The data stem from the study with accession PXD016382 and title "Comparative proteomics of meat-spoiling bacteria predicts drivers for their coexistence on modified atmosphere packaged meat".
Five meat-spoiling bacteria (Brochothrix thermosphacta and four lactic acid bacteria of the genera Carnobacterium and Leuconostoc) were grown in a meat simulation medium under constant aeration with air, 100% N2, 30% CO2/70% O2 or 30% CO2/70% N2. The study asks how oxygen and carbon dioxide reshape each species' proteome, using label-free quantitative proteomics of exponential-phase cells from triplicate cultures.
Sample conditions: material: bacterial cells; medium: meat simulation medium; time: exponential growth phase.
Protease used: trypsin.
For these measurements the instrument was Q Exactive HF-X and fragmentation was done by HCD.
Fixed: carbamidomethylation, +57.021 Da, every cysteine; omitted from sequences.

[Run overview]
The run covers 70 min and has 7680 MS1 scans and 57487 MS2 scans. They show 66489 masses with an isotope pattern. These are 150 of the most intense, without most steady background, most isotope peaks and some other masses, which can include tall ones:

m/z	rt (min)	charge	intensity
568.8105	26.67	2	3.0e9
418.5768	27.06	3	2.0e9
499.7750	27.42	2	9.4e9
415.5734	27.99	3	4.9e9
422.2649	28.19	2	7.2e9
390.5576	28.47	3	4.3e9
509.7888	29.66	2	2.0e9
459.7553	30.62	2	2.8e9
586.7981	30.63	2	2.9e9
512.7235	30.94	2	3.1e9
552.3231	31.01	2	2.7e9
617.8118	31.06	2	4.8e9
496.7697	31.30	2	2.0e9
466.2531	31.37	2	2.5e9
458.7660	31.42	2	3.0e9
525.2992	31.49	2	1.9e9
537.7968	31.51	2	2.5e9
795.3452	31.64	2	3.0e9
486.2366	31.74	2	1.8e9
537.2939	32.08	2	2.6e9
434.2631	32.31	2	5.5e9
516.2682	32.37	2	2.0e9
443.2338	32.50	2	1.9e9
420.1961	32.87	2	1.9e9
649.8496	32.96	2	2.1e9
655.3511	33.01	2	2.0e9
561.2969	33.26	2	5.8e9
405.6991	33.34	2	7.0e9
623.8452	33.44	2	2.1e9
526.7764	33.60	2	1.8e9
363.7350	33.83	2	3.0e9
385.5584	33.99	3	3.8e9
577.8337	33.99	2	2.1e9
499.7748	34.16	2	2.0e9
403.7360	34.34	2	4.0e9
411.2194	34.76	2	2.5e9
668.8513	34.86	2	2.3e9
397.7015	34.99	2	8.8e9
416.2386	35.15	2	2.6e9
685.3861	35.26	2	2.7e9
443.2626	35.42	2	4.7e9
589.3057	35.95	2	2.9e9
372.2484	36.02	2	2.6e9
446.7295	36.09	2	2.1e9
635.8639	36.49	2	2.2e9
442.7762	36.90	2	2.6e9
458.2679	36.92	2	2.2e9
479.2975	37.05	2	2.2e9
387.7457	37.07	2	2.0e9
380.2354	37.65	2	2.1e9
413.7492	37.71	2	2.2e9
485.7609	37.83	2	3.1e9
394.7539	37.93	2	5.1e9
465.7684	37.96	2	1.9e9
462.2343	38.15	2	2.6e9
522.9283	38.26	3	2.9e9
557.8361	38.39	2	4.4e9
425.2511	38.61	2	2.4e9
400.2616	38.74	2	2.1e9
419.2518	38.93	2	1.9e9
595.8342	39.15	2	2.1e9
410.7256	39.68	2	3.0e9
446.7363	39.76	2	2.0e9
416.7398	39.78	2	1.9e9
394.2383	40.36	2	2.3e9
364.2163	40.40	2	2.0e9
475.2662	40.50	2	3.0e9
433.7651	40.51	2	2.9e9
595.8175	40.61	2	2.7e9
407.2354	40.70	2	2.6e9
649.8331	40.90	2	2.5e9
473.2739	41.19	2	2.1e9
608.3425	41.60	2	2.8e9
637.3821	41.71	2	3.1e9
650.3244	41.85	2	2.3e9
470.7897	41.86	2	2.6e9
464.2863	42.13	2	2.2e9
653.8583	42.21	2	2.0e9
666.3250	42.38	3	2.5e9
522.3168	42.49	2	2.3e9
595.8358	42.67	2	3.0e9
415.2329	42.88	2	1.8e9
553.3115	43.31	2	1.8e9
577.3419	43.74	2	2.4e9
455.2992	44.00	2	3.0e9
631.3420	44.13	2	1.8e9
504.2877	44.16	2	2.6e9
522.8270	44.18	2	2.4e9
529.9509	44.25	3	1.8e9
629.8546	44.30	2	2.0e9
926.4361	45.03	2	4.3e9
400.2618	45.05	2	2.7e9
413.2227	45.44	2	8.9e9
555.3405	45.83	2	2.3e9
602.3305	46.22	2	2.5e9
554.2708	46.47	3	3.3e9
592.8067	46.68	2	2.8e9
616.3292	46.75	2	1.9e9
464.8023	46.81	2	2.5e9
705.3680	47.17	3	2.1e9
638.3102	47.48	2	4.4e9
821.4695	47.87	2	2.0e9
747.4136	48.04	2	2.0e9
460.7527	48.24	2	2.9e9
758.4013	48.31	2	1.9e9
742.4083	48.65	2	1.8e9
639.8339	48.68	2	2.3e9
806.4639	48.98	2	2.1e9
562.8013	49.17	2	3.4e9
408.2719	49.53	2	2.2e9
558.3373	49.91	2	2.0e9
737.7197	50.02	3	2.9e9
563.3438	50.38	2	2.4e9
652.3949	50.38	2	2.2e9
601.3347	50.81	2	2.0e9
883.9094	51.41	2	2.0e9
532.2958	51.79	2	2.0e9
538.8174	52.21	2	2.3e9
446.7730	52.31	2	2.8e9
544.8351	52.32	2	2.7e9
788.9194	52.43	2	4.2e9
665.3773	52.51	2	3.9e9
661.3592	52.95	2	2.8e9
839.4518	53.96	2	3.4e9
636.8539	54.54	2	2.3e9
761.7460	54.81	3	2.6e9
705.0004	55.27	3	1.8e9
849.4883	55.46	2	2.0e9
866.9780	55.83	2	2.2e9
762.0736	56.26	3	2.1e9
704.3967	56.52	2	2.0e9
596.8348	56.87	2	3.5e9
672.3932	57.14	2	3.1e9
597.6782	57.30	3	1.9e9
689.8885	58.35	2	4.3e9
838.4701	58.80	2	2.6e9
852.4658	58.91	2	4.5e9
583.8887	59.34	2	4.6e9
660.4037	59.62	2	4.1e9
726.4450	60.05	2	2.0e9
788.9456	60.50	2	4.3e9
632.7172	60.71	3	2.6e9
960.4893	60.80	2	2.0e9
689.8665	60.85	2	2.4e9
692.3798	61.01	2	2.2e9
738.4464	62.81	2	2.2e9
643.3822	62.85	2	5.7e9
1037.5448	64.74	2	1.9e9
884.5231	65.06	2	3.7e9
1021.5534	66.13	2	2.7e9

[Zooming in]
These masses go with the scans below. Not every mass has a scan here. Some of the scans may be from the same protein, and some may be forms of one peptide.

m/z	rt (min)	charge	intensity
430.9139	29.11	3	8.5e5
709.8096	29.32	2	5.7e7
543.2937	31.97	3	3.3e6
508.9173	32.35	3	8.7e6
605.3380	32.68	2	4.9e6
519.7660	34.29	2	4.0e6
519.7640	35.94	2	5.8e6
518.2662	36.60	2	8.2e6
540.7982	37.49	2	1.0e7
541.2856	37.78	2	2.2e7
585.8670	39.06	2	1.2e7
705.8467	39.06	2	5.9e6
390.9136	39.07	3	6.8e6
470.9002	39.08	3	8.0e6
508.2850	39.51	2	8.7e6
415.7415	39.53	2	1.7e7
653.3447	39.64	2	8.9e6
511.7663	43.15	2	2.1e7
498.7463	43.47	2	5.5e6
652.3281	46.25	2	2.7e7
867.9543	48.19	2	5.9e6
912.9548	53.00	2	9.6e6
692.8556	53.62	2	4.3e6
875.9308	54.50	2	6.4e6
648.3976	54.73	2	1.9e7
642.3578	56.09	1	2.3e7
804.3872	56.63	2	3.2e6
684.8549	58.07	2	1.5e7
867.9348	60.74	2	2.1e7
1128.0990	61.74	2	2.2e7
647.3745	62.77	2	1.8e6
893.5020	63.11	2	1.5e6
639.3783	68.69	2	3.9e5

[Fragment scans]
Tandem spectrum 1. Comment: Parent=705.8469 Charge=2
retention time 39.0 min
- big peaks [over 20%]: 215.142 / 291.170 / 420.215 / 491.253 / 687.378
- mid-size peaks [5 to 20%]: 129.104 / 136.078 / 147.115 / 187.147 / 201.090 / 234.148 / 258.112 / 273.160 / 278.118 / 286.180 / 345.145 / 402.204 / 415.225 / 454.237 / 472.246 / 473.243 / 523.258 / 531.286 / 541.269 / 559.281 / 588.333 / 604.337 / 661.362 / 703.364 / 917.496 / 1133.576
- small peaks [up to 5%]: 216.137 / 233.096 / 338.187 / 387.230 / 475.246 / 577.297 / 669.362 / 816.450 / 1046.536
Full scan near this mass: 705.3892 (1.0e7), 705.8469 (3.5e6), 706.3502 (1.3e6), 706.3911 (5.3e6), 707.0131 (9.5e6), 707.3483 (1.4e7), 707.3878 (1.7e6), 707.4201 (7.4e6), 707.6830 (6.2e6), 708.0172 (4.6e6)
Candidate: YNSETLDIHYR (0.90)
From: UvrABC system protein A (uvrA, A0A2X0SCH9)
Peak labels:
y2: 338.187
y3: 475.246
y4: 588.333
y5: 703.364
y6: 816.450
y7: 917.496
y8: 1046.536
y9: 1133.576
b2: 278.118
Imm-Y: 136.078

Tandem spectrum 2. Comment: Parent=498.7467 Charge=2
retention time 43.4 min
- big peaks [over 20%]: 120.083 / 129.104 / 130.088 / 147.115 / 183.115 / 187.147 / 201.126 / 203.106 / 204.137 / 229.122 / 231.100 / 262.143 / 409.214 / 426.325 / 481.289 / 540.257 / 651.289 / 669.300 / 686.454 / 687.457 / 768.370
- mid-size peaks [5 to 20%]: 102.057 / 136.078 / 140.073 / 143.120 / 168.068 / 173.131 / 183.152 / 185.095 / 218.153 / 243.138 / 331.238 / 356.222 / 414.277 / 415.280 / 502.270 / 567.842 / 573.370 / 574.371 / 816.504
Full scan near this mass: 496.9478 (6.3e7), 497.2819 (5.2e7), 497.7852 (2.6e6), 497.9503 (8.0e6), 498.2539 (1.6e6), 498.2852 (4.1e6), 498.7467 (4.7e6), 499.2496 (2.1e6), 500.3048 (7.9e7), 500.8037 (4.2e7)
Candidate: EVVEMFDK (0.99)
From: High-affinity heme uptake system protein IsdE (isdE, A0A291KI21)
Peak labels:
y1: 147.115
y2: 262.143
y3: 409.214
y4: 540.257
y5: 669.300
y6: 768.370
b2: 229.122
y1-H2O: 129.104
y1-NH3: 130.088
y5-H2O: 651.289
a1: 102.057
a2: 201.126
Imm-F: 120.083

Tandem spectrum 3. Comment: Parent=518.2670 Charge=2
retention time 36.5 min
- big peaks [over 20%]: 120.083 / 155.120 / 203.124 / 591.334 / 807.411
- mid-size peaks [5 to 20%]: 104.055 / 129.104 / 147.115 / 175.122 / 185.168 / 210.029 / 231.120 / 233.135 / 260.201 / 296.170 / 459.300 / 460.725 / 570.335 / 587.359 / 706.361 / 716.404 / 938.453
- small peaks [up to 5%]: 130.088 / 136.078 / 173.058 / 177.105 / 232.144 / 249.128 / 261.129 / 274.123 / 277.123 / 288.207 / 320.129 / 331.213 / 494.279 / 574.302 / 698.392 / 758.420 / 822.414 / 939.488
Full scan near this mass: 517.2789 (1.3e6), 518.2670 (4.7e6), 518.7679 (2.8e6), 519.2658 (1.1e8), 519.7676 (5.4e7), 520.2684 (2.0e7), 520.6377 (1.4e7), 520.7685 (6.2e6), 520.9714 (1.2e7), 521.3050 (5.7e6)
Candidate: DGFEQAQLK (0.99)
From: High-affinity heme uptake system protein IsdE (isdE, A0A291KI21)
Peak labels:
y1: 147.115
y2: 260.201
y4: 459.300
y5: 587.359
y6: 716.404
b2: 173.058
b3: 320.129
y1-H2O: 129.104
y1-NH3: 130.088
y5-NH3: 570.335
y6-H2O: 698.392
Imm-F: 120.083
Probable co-eluting peptide: VMTDPYVGR, 2+, precursor 519.27. Ions: y1 175.122, b2 231.120, y2 232.144, y3 331.213, y4 494.279, y5 591.334, y6 706.361, y7 807.411, y8 938.453

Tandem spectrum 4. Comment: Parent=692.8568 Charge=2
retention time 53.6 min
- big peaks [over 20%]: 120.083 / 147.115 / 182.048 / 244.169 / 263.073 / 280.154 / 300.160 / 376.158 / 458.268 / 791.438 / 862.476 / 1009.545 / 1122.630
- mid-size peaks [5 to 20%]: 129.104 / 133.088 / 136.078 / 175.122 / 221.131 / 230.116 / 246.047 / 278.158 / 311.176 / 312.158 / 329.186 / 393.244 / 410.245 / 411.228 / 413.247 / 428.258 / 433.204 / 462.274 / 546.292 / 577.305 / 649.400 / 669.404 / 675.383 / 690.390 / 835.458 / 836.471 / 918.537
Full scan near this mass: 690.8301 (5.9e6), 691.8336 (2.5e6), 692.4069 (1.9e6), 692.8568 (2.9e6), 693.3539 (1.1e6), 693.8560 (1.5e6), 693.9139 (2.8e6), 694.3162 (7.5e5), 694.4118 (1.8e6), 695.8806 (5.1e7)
Candidate: DM(ox)LFATLDTSVR (0.90)
From: GTPase HflX (hflX, A0A1D2L616)
Peak labels:
y1: 175.122
y4: 462.274
y5: 577.305
y6: 690.390
y7: 791.438
y8: 862.476
y9: 1009.545
y10: 1122.630
b2: 263.073
b3: 376.158
b3-CH4SO: 312.158
Imm-F: 120.083

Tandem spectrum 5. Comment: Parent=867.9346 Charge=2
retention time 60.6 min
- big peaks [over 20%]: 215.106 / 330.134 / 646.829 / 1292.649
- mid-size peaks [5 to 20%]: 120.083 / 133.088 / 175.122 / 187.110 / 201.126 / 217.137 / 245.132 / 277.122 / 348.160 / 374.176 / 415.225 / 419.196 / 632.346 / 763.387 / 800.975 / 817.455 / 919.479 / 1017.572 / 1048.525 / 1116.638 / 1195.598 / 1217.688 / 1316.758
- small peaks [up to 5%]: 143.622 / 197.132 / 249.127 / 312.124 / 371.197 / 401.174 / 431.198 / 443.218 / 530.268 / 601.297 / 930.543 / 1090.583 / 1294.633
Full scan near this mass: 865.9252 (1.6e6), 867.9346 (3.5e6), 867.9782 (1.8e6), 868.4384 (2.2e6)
Candidate: DVDIPFEGVMTNIER (0.99)
From: UvrABC system protein A (uvrA, A0A2X0SCH9)
Peak labels:
y1: 175.122
y5: 632.346
y6: 763.387
y8: 919.479
y9: 1048.525
y10: 1195.598
y11: 1292.649
y11^2: 646.829
b2: 215.106
b3: 330.134
b4: 443.218
b3-H2O: 312.124
a2: 187.110
a4: 415.225
PF-CO internal: 217.137
PF internal: 245.132
FE-CO internal: 249.127
FE internal: 277.122
PFE internal: 374.176
PFEG internal: 431.198
PFEGV internal: 530.268
Imm-F: 120.083

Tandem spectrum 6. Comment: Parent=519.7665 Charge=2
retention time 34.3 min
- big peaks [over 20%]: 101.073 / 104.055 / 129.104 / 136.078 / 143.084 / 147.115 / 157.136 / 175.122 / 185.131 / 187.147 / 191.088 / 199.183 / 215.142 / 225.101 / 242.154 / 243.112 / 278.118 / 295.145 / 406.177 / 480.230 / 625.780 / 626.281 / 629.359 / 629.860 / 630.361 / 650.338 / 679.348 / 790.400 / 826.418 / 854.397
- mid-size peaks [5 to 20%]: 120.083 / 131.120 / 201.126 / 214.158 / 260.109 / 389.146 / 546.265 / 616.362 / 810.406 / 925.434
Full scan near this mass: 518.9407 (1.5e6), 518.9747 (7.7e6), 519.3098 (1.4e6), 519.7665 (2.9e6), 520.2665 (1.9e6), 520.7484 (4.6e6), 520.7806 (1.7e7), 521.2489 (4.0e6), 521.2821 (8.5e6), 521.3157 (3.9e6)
Candidate: LAGM(ox)GISMSR (0.99)
From: GTPase HflX (hflX, A0A1D2L616)
Peak labels:
y1: 175.122
y4: 480.230
y6: 650.338
y8: 854.397
y9: 925.434
b2: 185.131
b3: 242.154
y8-CH4SO: 790.400
a2: 157.136
a3: 214.158
Imm-M: 104.055

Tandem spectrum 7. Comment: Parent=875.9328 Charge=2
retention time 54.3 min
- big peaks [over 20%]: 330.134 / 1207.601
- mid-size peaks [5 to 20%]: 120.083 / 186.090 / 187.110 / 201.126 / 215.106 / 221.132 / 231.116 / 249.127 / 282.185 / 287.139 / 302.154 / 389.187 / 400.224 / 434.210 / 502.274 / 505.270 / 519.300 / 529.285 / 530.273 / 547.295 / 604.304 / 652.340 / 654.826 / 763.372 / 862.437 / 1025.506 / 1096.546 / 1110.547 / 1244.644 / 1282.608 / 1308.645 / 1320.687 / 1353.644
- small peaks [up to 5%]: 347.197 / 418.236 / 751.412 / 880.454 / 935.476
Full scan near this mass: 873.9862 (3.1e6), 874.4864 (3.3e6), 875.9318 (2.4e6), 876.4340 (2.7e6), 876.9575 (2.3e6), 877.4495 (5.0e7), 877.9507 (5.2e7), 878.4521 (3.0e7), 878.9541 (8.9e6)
Against scan 5, the neutral mass is about 16.00 Da heavier. Recurring here: that scan's b2 and b3. Shifted by that mass, divided by the ion's charge: that scan's y8 to 935.476, y11 to 1308.645, y11^2 to 654.826.
Candidate: DVDIPFEGVM(ox)TNIER (0.90)
From: UvrABC system protein A (uvrA, A0A2X0SCH9)
Peak labels:
y8: 935.476
y11: 1308.645
y11^2: 654.826
b2: 215.106
b3: 330.134
y2-NH3: 287.139
y3-NH3: 400.224
y11-CH4SO: 1244.644
a2: 187.110
PFEGV internal: 530.273
Imm-F: 120.083
Probable co-eluting peptide: VTVVAGEAYVGEDSSIR, 2+, precursor 876.45. Ions: b2 201.126, y7 763.372, y8 862.437, y9 1025.506, y10 1096.546, y12 1282.608, y13 1353.644

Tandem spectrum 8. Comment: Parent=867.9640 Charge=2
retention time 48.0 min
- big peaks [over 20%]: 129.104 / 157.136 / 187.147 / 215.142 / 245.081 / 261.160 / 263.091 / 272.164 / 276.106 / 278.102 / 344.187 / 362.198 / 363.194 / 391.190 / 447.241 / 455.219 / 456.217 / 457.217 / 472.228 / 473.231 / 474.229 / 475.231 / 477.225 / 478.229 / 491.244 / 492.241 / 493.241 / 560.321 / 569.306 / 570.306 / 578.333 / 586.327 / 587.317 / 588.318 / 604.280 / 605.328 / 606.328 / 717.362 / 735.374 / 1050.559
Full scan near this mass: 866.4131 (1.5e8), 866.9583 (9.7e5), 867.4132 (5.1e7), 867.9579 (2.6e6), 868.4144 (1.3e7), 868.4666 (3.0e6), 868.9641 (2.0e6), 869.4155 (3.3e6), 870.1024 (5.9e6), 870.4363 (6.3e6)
Candidate: AIGAEDKPMIYVWNK (0.90)
From: GTPase HflX (hflX, A0A1D2L616)
Peak labels:
y2: 261.160
y3: 447.241
y8: 1050.559
b9^2: 457.217
a2: 157.136

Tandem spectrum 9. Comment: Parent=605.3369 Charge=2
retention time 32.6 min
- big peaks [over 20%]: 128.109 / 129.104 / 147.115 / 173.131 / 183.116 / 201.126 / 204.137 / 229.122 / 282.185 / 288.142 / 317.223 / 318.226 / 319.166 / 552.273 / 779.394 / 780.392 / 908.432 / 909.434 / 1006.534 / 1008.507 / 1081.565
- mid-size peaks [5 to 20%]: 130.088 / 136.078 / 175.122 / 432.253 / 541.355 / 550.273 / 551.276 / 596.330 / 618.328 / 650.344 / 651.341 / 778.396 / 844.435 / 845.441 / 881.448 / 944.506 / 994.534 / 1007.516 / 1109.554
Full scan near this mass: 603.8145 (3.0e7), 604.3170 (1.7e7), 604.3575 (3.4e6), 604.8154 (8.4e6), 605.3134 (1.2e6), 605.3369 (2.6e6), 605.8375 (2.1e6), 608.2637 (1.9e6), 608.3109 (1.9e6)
Candidate: KSLTGQYLN(deam)GK (0.99)
From: UvrABC system protein A (uvrA, A0A2X0SCH9)
Peak labels:
y1: 147.115
y2: 204.137
y3: 319.166
y4: 432.253
y7: 780.392
y8: 881.448
y9: 994.534
y10: 1081.565
b9: 1006.534
y1-H2O: 129.104
y1-NH3: 130.088
p-H2O^2: 596.330
Imm-Y: 136.078

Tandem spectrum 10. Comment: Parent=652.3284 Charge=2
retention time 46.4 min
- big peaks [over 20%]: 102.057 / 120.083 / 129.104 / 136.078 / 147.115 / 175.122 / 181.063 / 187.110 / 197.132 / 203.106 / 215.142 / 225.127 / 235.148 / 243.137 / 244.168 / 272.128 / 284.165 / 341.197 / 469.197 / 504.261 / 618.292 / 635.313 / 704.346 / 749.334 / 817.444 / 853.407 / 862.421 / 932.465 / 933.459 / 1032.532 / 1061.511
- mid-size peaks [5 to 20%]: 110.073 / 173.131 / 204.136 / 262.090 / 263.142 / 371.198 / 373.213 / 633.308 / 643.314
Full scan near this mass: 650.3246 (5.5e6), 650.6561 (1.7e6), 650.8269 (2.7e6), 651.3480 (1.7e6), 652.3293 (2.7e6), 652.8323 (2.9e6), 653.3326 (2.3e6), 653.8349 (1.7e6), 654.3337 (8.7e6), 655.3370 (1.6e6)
Candidate: GDVVALMNEEAR (0.99)
From: GTPase HflX (hflX, A0A1D2L616)
Peak labels:
y1: 175.122
y5: 618.292
y6: 749.334
y7: 862.421
y8: 933.459
y9: 1032.532
b3: 272.128
b4: 371.198
Imm-E: 102.057

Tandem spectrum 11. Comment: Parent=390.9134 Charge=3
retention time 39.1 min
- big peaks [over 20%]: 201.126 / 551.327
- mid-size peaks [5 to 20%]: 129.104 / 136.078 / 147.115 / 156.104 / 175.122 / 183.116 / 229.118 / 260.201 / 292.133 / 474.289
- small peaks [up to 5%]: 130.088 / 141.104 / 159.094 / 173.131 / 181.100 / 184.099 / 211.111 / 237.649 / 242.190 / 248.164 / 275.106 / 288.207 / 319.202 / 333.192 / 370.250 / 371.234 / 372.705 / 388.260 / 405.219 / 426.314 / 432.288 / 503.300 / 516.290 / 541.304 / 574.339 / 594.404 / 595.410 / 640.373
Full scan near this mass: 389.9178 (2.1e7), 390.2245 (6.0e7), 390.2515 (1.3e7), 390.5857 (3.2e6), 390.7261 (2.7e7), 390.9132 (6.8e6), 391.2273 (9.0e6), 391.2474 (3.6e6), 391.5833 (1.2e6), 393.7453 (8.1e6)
Candidate: SLKPDVVLATK (0.99)
From: High-affinity heme uptake system protein IsdE (isdE, A0A291KI21)
Peak labels:
y1: 147.115
y2: 248.164
y3: 319.202
y4: 432.288
b2: 201.126
b5: 541.304
b6: 640.373
y1-H2O: 129.104
y1-NH3: 130.088
b2-H2O: 183.116
a2: 173.131
LK internal: 242.190
Probable co-eluting peptide: KAIIPAAGLGTR, 3+, precursor 389.92. Ions: y1 175.122, y3 333.192, b4 426.314, y5 503.300, y6 574.339, b6 594.404

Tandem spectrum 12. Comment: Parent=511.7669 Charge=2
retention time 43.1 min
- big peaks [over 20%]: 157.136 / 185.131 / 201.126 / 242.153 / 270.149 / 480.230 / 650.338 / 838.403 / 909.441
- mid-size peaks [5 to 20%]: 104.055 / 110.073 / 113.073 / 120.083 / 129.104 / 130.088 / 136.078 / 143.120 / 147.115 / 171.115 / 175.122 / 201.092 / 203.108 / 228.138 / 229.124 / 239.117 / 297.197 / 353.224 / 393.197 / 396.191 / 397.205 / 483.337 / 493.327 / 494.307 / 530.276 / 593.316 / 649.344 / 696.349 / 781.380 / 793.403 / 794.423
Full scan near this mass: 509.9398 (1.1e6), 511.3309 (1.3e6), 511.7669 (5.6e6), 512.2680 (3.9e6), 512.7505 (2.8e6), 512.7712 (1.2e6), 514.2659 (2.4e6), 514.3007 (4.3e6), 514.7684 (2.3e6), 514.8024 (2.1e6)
Relative to scan 6, the neutral mass is about 16.00 Da lighter. Recurring here: that scan's b2, b3, y1, y4 and y6. Shifted by that mass: scan 6's y8 to 838.403, y9 to 909.441.
Candidate: LAGMGISMSR (0.99)
From: GTPase HflX (hflX, A0A1D2L616)
Peak labels:
y1: 175.122
y3: 393.197
y4: 480.230
y5: 593.316
y6: 650.338
y7: 781.380
y8: 838.403
y9: 909.441
b2: 185.131
b3: 242.153
a2: 157.136
GI-CO internal: 143.120
GI internal: 171.115
IS internal: 201.126
Imm-M: 104.055

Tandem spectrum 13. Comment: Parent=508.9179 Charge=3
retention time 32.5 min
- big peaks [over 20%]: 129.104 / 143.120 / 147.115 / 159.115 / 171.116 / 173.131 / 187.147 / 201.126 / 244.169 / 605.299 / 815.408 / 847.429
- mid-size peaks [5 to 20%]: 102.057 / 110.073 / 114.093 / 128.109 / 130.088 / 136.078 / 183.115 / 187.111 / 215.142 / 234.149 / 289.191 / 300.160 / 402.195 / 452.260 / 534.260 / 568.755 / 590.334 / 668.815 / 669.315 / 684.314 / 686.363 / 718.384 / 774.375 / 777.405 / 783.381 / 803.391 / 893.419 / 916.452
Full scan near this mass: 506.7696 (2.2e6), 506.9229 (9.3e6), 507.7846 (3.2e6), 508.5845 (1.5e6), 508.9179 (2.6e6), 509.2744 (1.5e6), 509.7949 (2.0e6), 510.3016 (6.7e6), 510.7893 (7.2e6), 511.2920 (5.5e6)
Candidate: HQITENQWEDPK (0.60) / something else (0.40)
From: UPF0122 protein BTBSAS_80082 (ylxM, A0A1D2K7J0), if the peptide is right
Peak labels:
y1: 147.115
y2: 244.169
y1-NH3: 130.088
Imm-H: 110.073

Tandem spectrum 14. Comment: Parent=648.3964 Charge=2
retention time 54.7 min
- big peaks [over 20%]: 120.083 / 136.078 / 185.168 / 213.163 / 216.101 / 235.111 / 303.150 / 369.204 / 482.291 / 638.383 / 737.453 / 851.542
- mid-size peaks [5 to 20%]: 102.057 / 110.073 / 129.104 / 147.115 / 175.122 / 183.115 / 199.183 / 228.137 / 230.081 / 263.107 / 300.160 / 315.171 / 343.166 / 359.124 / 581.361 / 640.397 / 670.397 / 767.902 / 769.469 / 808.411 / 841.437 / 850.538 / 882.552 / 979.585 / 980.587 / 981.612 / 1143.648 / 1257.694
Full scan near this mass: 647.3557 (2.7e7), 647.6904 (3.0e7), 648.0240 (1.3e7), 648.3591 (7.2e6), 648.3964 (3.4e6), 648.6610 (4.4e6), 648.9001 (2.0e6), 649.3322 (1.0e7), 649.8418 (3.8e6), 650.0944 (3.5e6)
Candidate: TNVVLVGVELPR (0.99)
From: GTPase HflX (hflX, A0A1D2L616)
Peak labels:
y1: 175.122
y6: 670.397
y7: 769.469
y8: 882.552
b2: 216.101
b3: 315.171
Imm-E: 102.057

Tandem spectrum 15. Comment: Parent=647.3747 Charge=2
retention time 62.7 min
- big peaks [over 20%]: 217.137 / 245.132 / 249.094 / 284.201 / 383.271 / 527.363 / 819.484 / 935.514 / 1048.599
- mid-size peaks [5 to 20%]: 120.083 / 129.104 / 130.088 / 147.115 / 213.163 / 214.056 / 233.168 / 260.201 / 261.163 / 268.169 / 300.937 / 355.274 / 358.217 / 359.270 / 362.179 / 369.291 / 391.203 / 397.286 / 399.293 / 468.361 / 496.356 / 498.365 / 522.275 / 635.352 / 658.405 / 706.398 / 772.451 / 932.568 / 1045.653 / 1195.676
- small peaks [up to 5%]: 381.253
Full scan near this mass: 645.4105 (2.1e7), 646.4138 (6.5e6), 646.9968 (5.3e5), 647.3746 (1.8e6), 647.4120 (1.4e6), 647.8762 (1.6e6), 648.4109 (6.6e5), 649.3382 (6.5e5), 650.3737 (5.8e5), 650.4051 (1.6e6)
Candidate: TM(ox)LILAIFAER (0.99)
From: GTPase HflX (hflX, A0A1D2L616)
Peak labels:
y4: 522.275
y5: 635.352
y6: 706.398
y7: 819.484
y8: 932.568
y9: 1045.653
b2: 249.094
b3: 362.179
Imm-F: 120.083

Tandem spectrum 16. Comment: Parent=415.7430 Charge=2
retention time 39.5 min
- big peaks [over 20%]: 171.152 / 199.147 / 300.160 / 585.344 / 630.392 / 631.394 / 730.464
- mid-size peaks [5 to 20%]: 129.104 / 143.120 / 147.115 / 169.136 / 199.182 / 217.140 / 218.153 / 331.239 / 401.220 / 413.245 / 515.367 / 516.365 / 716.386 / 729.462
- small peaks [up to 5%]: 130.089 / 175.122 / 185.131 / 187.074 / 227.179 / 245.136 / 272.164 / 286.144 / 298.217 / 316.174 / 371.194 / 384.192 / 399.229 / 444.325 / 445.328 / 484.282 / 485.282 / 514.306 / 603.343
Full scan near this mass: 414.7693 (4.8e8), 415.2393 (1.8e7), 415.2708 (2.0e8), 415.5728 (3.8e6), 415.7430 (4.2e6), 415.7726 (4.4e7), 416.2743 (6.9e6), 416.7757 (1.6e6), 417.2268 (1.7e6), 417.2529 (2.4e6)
Candidate: IMALPER at M+1 (0.90)
From: UvrABC system protein A (uvrA, A0A2X0SCH9)
Peak labels:
y1: 175.122
y3: 401.220
y4: 514.306
y5: 585.344
y6: 716.386
b2: 245.136
b3: 316.174
y3-NH3: 384.192
a2: 217.140

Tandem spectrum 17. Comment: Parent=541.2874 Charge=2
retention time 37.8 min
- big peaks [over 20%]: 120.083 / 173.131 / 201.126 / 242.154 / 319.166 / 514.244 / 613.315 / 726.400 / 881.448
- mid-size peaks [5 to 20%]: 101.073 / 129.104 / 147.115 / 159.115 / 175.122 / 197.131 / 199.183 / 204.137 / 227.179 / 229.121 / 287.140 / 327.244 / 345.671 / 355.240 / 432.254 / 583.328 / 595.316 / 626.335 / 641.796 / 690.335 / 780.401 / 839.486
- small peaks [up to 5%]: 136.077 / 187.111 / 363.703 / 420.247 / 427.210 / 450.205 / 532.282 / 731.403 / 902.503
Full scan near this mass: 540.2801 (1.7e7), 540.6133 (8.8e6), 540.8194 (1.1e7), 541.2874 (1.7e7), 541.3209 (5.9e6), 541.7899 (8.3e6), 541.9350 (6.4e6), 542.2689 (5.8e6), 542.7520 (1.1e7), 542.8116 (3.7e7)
Against scan 9, the neutral mass is about 128.10 Da lighter. Recurring here: that scan's y1, y2, y3, y4, y7 and y8.
Candidate: SLTGQYLN(deam)GK (0.99)
From: UvrABC system protein A (uvrA, A0A2X0SCH9)
Peak labels:
y1: 147.115
y2: 204.137
y3: 319.166
y4: 432.254
y5: 595.316
y7: 780.401
y8: 881.448
b2: 201.126
y1-H2O: 129.104
y2-NH3: 187.111
a2: 173.131
p-H2O^2: 532.282
LN(deam) internal: 229.121
TGQ internal: 287.140
TGQY internal: 450.205
Imm-Q: 101.073
Imm-Y: 136.077

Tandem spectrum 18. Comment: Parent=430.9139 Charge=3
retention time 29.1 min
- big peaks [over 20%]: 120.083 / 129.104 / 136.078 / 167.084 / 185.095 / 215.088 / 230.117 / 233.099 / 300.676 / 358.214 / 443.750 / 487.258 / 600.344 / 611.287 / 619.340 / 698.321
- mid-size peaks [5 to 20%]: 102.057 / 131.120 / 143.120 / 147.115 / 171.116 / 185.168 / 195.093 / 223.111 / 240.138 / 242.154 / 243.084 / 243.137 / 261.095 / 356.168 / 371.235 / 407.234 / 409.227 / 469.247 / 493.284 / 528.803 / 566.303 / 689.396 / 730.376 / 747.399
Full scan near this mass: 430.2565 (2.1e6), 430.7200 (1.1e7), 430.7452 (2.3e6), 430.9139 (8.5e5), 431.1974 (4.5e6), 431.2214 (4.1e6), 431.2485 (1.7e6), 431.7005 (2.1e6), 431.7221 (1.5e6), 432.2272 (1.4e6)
Candidate: not identified

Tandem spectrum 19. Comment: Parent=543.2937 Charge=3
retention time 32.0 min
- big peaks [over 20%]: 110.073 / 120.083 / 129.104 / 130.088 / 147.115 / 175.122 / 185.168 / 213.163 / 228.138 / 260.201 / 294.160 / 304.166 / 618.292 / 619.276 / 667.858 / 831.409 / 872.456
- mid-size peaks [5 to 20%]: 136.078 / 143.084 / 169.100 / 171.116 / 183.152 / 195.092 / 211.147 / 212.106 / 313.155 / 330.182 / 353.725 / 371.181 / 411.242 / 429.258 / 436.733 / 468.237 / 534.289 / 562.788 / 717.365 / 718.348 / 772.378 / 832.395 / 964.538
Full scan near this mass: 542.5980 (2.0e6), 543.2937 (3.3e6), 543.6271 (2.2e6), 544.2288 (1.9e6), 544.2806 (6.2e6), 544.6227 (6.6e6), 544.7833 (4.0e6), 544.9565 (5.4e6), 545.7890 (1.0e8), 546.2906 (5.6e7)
Candidate: VGHPICPNHNIEIK (0.90)
From: UvrABC system protein A (uvrA, A0A2X0SCH9)
Peak labels:
y1: 147.115
y2: 260.201
y8: 964.538
y9^2: 562.788
y11^2: 667.858
b3: 294.160
y1-NH3: 130.088
a2: 129.104
PIC internal: 371.181
PICP internal: 468.237
Imm-H: 110.073

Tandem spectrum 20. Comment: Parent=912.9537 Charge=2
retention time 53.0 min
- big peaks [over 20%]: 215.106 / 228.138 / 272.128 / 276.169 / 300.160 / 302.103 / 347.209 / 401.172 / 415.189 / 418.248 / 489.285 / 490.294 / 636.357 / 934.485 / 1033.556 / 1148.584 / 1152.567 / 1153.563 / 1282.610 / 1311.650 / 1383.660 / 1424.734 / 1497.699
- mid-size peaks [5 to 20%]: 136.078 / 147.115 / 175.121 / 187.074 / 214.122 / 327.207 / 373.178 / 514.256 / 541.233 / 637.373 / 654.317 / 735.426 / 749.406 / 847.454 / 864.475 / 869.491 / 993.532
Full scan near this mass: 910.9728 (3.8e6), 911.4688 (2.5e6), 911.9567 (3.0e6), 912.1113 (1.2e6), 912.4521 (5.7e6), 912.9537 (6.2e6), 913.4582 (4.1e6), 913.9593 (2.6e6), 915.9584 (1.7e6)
Candidate: VDGELYDVSDEITLEK (0.99)
From: UvrABC system protein A (uvrA, A0A2X0SCH9)
Peak labels:
y1: 147.115
y4: 490.294
y7: 847.454
y8: 934.485
y9: 1033.556
y10: 1148.584
y11: 1311.650
y12: 1424.734
b2: 215.106
b3: 272.128
b4: 401.172
b5: 514.256
a4: 373.178
GEL internal: 300.160
DGE internal: 302.103
DGEL internal: 415.189
Imm-Y: 136.078

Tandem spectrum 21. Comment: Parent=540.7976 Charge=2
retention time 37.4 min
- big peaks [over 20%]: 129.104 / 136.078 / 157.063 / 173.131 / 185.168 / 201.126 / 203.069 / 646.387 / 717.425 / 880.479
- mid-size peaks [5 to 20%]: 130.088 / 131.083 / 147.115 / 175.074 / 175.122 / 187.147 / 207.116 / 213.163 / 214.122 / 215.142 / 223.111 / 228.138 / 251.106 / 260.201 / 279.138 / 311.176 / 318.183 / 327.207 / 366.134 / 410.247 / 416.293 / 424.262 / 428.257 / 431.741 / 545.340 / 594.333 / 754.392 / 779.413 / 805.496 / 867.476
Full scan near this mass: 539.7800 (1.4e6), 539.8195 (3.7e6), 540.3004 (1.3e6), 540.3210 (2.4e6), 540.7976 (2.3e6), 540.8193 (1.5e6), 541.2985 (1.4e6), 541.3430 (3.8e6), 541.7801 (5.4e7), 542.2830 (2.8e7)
Compared with scan 17, this peptide measures about 0.98 Da lighter. Shared peaks include that scan's b2 and y1. Moved by the same mass: that scan's y3 to 318.183, y5 to 594.333, y7 to 779.413.
Candidate: SLTGQYLNGK (0.99)
From: UvrABC system protein A (uvrA, A0A2X0SCH9)
Peak labels:
y1: 147.115
y3: 318.183
y5: 594.333
y7: 779.413
b2: 201.126
y1-H2O: 129.104
y1-NH3: 130.088
a2: 173.131
Imm-Y: 136.078
Probable co-eluting peptide: SDYATEGVLK, 2+, precursor 541.78. Ions: b2 203.069, y2 260.201, b3 366.134, y4 416.293, y5 545.340, y6 646.387, y7 717.425

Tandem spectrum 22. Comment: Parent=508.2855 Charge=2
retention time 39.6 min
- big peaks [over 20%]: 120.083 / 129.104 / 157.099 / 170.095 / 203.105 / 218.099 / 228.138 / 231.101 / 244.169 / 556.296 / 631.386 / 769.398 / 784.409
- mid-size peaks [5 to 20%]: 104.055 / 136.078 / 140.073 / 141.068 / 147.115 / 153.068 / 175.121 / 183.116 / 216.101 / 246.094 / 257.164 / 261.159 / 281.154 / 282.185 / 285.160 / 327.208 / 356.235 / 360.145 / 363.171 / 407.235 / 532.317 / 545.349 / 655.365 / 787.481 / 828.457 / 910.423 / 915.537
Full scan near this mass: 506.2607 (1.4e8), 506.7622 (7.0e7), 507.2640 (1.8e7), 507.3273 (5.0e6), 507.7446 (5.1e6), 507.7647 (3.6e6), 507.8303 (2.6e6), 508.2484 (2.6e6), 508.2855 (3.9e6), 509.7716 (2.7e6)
Candidate: QNDIVTGLR (0.55) / something else (0.45)
From: UPF0122 protein BTBSAS_80082 (ylxM, A0A1D2K7J0), if the peptide is right
Peak labels:
y1: 175.121
y5: 545.349

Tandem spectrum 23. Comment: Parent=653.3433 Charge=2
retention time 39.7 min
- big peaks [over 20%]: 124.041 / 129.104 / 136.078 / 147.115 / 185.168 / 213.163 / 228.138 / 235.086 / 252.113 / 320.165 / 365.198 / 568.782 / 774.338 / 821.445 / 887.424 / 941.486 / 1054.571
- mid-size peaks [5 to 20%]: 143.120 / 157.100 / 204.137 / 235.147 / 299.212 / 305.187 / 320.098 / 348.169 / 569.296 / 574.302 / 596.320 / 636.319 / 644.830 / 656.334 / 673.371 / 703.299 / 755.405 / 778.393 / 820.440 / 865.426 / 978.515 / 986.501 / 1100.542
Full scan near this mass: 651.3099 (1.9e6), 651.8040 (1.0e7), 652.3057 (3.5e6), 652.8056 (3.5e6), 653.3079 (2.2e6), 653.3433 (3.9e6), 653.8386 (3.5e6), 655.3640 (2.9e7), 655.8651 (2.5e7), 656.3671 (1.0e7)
Candidate: NHLWVSTYTGK (0.99)
From: GTPase HflX (hflX, A0A1D2L616)
Peak labels:
y1: 147.115
y2: 204.137
y3: 305.187
y5: 569.296
y6: 656.334
y7: 755.405
y8: 941.486
y9: 1054.571
y10^2: 596.320
b2: 252.113
b3: 365.198
y1-H2O: 129.104
b2-NH3: 235.086
b3-NH3: 348.169
p-NH3^2: 644.830
Imm-Y: 136.078

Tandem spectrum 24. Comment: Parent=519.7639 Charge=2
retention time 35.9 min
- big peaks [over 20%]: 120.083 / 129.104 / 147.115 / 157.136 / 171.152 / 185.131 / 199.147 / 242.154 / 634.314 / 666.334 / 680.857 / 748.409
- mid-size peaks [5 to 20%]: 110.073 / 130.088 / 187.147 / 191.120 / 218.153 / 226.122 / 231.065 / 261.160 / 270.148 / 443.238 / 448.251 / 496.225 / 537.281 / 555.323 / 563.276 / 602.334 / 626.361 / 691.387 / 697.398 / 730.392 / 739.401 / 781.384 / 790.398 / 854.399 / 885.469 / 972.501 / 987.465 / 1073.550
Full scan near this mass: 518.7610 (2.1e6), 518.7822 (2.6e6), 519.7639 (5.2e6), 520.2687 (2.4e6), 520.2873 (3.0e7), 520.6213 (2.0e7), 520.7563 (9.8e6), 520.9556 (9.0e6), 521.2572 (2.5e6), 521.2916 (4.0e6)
The same precursor as scan 6, but 2 min later. A modification may sit on another residue here, which would move the fragments between the two sites. The peaks in common include that scan's b2, b3 and y8.
Candidate: LAGMGISM(ox)SR (0.90)
From: GTPase HflX (hflX, A0A1D2L616)
Peak labels:
y4: 496.225
y6: 666.334
y8: 854.399
b2: 185.131
b3: 242.154
y6-CH4SO: 602.334
y8-CH4SO: 790.398
a2: 157.136
Probable co-eluting peptide: VVSSITSHGPGYLNK, 3+, precursor 520.29. Ions: y1 147.115, b2 199.147, y2 261.160, y6 691.387, y7 748.409, y8 885.469, y9 972.501, y10 1073.550

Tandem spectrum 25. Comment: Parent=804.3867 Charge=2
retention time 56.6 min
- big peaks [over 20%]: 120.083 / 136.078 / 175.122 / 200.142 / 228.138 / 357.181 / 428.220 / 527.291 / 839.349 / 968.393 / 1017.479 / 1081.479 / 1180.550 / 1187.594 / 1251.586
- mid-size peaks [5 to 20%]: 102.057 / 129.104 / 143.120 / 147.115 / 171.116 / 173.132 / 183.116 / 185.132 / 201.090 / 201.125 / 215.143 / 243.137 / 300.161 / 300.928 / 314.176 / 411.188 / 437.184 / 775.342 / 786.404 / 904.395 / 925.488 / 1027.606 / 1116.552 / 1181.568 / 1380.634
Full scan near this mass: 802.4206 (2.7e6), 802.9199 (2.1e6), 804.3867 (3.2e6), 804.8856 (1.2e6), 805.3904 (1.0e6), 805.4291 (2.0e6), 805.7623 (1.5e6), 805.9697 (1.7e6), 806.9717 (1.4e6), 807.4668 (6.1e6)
Candidate: NLEAVLECEIM(ox)DR (0.99)
From: GTPase HflX (hflX, A0A1D2L616)
Peak labels:
y1: 175.122
y3: 437.184
y6: 839.349
y7: 968.393
y8: 1081.479
y9: 1180.550
y10: 1251.586
y11: 1380.634
b2: 228.138
b3: 357.181
b4: 428.220
b5: 527.291
y7-CH4SO: 904.395
y8-CH4SO: 1017.479
y9-CH4SO: 1116.552
y10-CH4SO: 1187.594
a2: 200.142
AV-CO internal: 143.120
AV internal: 171.116
EA internal: 201.090
LE-CO internal: 215.143
LE internal: 243.137
EAV internal: 300.161
LEA internal: 314.176
Imm-E: 102.057

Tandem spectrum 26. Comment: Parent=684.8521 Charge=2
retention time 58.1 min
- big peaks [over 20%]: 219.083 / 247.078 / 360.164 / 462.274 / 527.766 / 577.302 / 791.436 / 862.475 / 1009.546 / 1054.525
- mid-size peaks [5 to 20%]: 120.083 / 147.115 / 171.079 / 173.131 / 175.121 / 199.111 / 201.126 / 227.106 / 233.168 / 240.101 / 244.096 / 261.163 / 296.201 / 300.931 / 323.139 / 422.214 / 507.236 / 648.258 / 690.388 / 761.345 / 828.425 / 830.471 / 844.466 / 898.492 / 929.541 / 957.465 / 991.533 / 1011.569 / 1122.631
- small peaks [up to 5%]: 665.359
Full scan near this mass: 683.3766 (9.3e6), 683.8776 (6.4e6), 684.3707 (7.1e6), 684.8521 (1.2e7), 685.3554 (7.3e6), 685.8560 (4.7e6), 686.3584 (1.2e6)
Relative to scan 4, this peptide measures about 16.01 Da lighter. Shared peaks include scan 4's y1, y4, y5, y6, y7, y8, y9 and y10.
Candidate: DMLFATLDTSVR (0.90)
From: GTPase HflX (hflX, A0A1D2L616)
Peak labels:
y1: 175.121
y4: 462.274
y5: 577.302
y6: 690.388
y7: 791.436
y8: 862.475
y9: 1009.546
y10: 1122.631
b2: 247.078
b3: 360.164
b4: 507.236
y8-H2O: 844.466
y9-H2O: 991.533
a2: 219.083
LF-CO internal: 233.168
LF internal: 261.163
Imm-F: 120.083
Probable co-eluting peptide: LSIPEYEELFK, 2+, precursor 684.37. Ions: y1 147.115, b2 201.126, y5 665.359, y6 828.425, y7 957.465, y8 1054.525

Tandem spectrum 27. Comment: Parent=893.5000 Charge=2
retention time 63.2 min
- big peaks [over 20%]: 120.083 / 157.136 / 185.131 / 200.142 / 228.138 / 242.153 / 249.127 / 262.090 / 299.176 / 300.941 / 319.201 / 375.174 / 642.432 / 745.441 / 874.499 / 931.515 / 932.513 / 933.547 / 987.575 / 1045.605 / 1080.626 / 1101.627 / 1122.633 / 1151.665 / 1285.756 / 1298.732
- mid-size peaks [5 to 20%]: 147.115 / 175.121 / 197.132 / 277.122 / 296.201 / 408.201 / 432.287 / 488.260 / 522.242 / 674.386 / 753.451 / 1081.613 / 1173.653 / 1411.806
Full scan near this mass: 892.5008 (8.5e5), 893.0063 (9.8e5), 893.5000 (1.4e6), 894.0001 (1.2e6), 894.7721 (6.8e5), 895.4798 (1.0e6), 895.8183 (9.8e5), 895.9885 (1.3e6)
Candidate: INM(ox)LFAFYQPLLTAK (0.99)
From: UPF0122 protein BTBSAS_80082 (ylxM, A0A1D2K7J0)
Peak labels:
y1: 147.115
y3: 319.201
y4: 432.287
y6: 642.432
y8: 933.547
y9: 1080.626
y10: 1151.665
y11: 1298.732
y12: 1411.806
b2: 228.138
b3: 375.174
b4: 488.260
y7-NH3: 753.451
a2: 200.142
NM(ox) internal: 262.090
M(ox)LF internal: 408.201
NM(ox)LF internal: 522.242
Imm-F: 120.083

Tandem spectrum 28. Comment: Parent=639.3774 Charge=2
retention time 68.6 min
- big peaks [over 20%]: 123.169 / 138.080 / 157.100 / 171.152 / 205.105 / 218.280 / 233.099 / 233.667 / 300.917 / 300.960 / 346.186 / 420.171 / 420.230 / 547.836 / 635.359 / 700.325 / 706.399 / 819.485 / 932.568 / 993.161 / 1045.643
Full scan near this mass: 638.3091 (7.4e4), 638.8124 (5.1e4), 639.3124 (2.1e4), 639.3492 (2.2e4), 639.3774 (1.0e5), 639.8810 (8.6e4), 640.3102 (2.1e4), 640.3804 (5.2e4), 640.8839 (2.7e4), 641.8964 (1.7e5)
Compared with scan 15, this peptide measures about 15.99 Da lighter. Shared peaks include scan 15's y5, y6, y7, y8 and y9. Shifted by that mass: scan 15's b2 to 233.099, b3 to 346.186.
Candidate: TMLILAIFAER (0.99)
From: GTPase HflX (hflX, A0A1D2L616)
Peak labels:
y5: 635.359
y6: 706.399
y7: 819.485
y8: 932.568
y9: 1045.643
b2: 233.099
b3: 346.186
a2: 205.105

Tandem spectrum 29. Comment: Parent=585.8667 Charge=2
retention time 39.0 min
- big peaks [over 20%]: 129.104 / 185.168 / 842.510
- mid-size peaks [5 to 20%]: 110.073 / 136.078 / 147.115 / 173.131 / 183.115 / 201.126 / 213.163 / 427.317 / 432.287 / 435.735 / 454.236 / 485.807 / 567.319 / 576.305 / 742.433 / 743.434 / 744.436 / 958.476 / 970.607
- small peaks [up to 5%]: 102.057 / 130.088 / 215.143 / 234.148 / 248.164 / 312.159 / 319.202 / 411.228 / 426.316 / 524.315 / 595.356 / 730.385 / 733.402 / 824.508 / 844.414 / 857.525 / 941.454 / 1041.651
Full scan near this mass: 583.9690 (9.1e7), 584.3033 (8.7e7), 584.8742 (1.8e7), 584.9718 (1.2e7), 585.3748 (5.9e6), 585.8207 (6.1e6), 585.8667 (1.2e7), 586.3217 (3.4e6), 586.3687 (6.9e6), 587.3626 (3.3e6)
The same neutral mass as scan 11, at another charge and at about the same time. Shared peaks include that scan's b2, y1, y2, y3 and y4.
Candidate: SLKPDVVLATK (0.99)
From: High-affinity heme uptake system protein IsdE (isdE, A0A291KI21)
Peak labels:
y1: 147.115
y2: 248.164
y3: 319.202
y4: 432.287
y8: 842.510
y9: 970.607
y9^2: 485.807
b2: 201.126
y1-H2O: 129.104
y1-NH3: 130.088
b2-H2O: 183.115
a2: 173.131
PDV internal: 312.159
PDVV internal: 411.228
PDVVL internal: 524.315
PDVVLA internal: 595.356

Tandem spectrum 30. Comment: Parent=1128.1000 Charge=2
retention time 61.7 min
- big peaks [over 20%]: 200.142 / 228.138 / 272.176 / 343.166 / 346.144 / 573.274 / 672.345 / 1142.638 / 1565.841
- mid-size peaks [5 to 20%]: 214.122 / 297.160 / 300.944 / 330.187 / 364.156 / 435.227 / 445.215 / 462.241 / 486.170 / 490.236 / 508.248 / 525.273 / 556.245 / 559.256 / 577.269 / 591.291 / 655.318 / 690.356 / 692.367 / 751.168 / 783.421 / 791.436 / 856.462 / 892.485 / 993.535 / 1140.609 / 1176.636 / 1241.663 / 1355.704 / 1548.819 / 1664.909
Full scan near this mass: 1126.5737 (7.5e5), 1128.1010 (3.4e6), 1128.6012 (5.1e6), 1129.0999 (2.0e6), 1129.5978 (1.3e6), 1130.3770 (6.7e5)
Candidate: NIDFTVPLNTFTTVTGVSGSGK (0.99)
From: UvrABC system protein A (uvrA, A0A2X0SCH9)
Peak labels:
y5: 435.227
y8: 692.367
y9: 791.436
y10: 892.485
y11: 993.535
y12: 1140.609
y13: 1241.663
y14: 1355.704
y16: 1565.841
y16^2: 783.421
y17: 1664.909
b2: 228.138
b3: 343.166
b4: 490.236
b5: 591.291
b6: 690.356
y16-NH3: 1548.819
b5-H2O: 573.274
b6-H2O: 672.345
a2: 200.142
a4: 462.241
DFT-H2O internal: 346.144
DFT internal: 364.156

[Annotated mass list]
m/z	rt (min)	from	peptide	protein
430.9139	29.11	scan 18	unknown	-
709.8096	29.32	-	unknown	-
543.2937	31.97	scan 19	VGHPICPNHNIEIK	uvrA
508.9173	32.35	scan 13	HQITENQWEDPK (uncertain)	ylxM, if the peptide is right
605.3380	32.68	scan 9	KSLTGQYLN(deam)GK	uvrA
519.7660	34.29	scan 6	LAGM(ox)GISMSR	hflX
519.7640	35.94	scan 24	LAGMGISM(ox)SR	hflX
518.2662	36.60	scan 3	DGFEQAQLK	isdE
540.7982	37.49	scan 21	SLTGQYLNGK	uvrA
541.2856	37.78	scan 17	SLTGQYLN(deam)GK	uvrA
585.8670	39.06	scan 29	SLKPDVVLATK	isdE
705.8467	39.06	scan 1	YNSETLDIHYR	uvrA
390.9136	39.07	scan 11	SLKPDVVLATK	isdE
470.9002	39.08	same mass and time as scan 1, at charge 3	YNSETLDIHYR	uvrA
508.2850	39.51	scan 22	QNDIVTGLR (uncertain)	ylxM, if the peptide is right
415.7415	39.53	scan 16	IMALPER at M+1	uvrA
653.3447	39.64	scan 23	NHLWVSTYTGK	hflX
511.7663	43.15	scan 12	LAGMGISMSR	hflX
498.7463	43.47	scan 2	EVVEMFDK	isdE
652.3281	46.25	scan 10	GDVVALMNEEAR	hflX
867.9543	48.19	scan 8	AIGAEDKPMIYVWNK	hflX
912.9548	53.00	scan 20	VDGELYDVSDEITLEK	uvrA
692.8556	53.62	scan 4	DM(ox)LFATLDTSVR	hflX
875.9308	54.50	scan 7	DVDIPFEGVM(ox)TNIER	uvrA
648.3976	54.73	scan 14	TNVVLVGVELPR	hflX
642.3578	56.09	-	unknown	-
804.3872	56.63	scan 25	NLEAVLECEIM(ox)DR	hflX
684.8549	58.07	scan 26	DMLFATLDTSVR	hflX
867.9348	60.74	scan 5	DVDIPFEGVMTNIER	uvrA
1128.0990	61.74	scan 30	NIDFTVPLNTFTTVTGVSGSGK	uvrA
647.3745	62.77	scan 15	TM(ox)LILAIFAER	hflX
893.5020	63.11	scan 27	INM(ox)LFAFYQPLLTAK	ylxM
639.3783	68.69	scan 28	TMLILAIFAER	hflX

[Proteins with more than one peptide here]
- Scans 1, 5, 7, 9, 16, 17, 19, 20, 21 and 30: 8 peptides of UvrABC system protein A (uvrA, A0A2X0SCH9). These scans cover residues 118-131, 142-148, 182-197, 370-384, 586-596, 625-646 and 770-780 of its 956 residues.
- Scans 2, 3, 11 and 29: 3 peptides of High-affinity heme uptake system protein IsdE (isdE, A0A291KI21). These scans cover residues 104-114, 122-130 and 250-257 of its 306 residues.
- Scans 4, 6, 8, 10, 12, 14, 15, 23, 24, 25, 26 and 28: 8 peptides of GTPase HflX (hflX, A0A1D2L616). These scans cover residues 2-13, 85-108, 130-139, 231-242, 309-323, 337-347 and 376-387 of its 418 residues.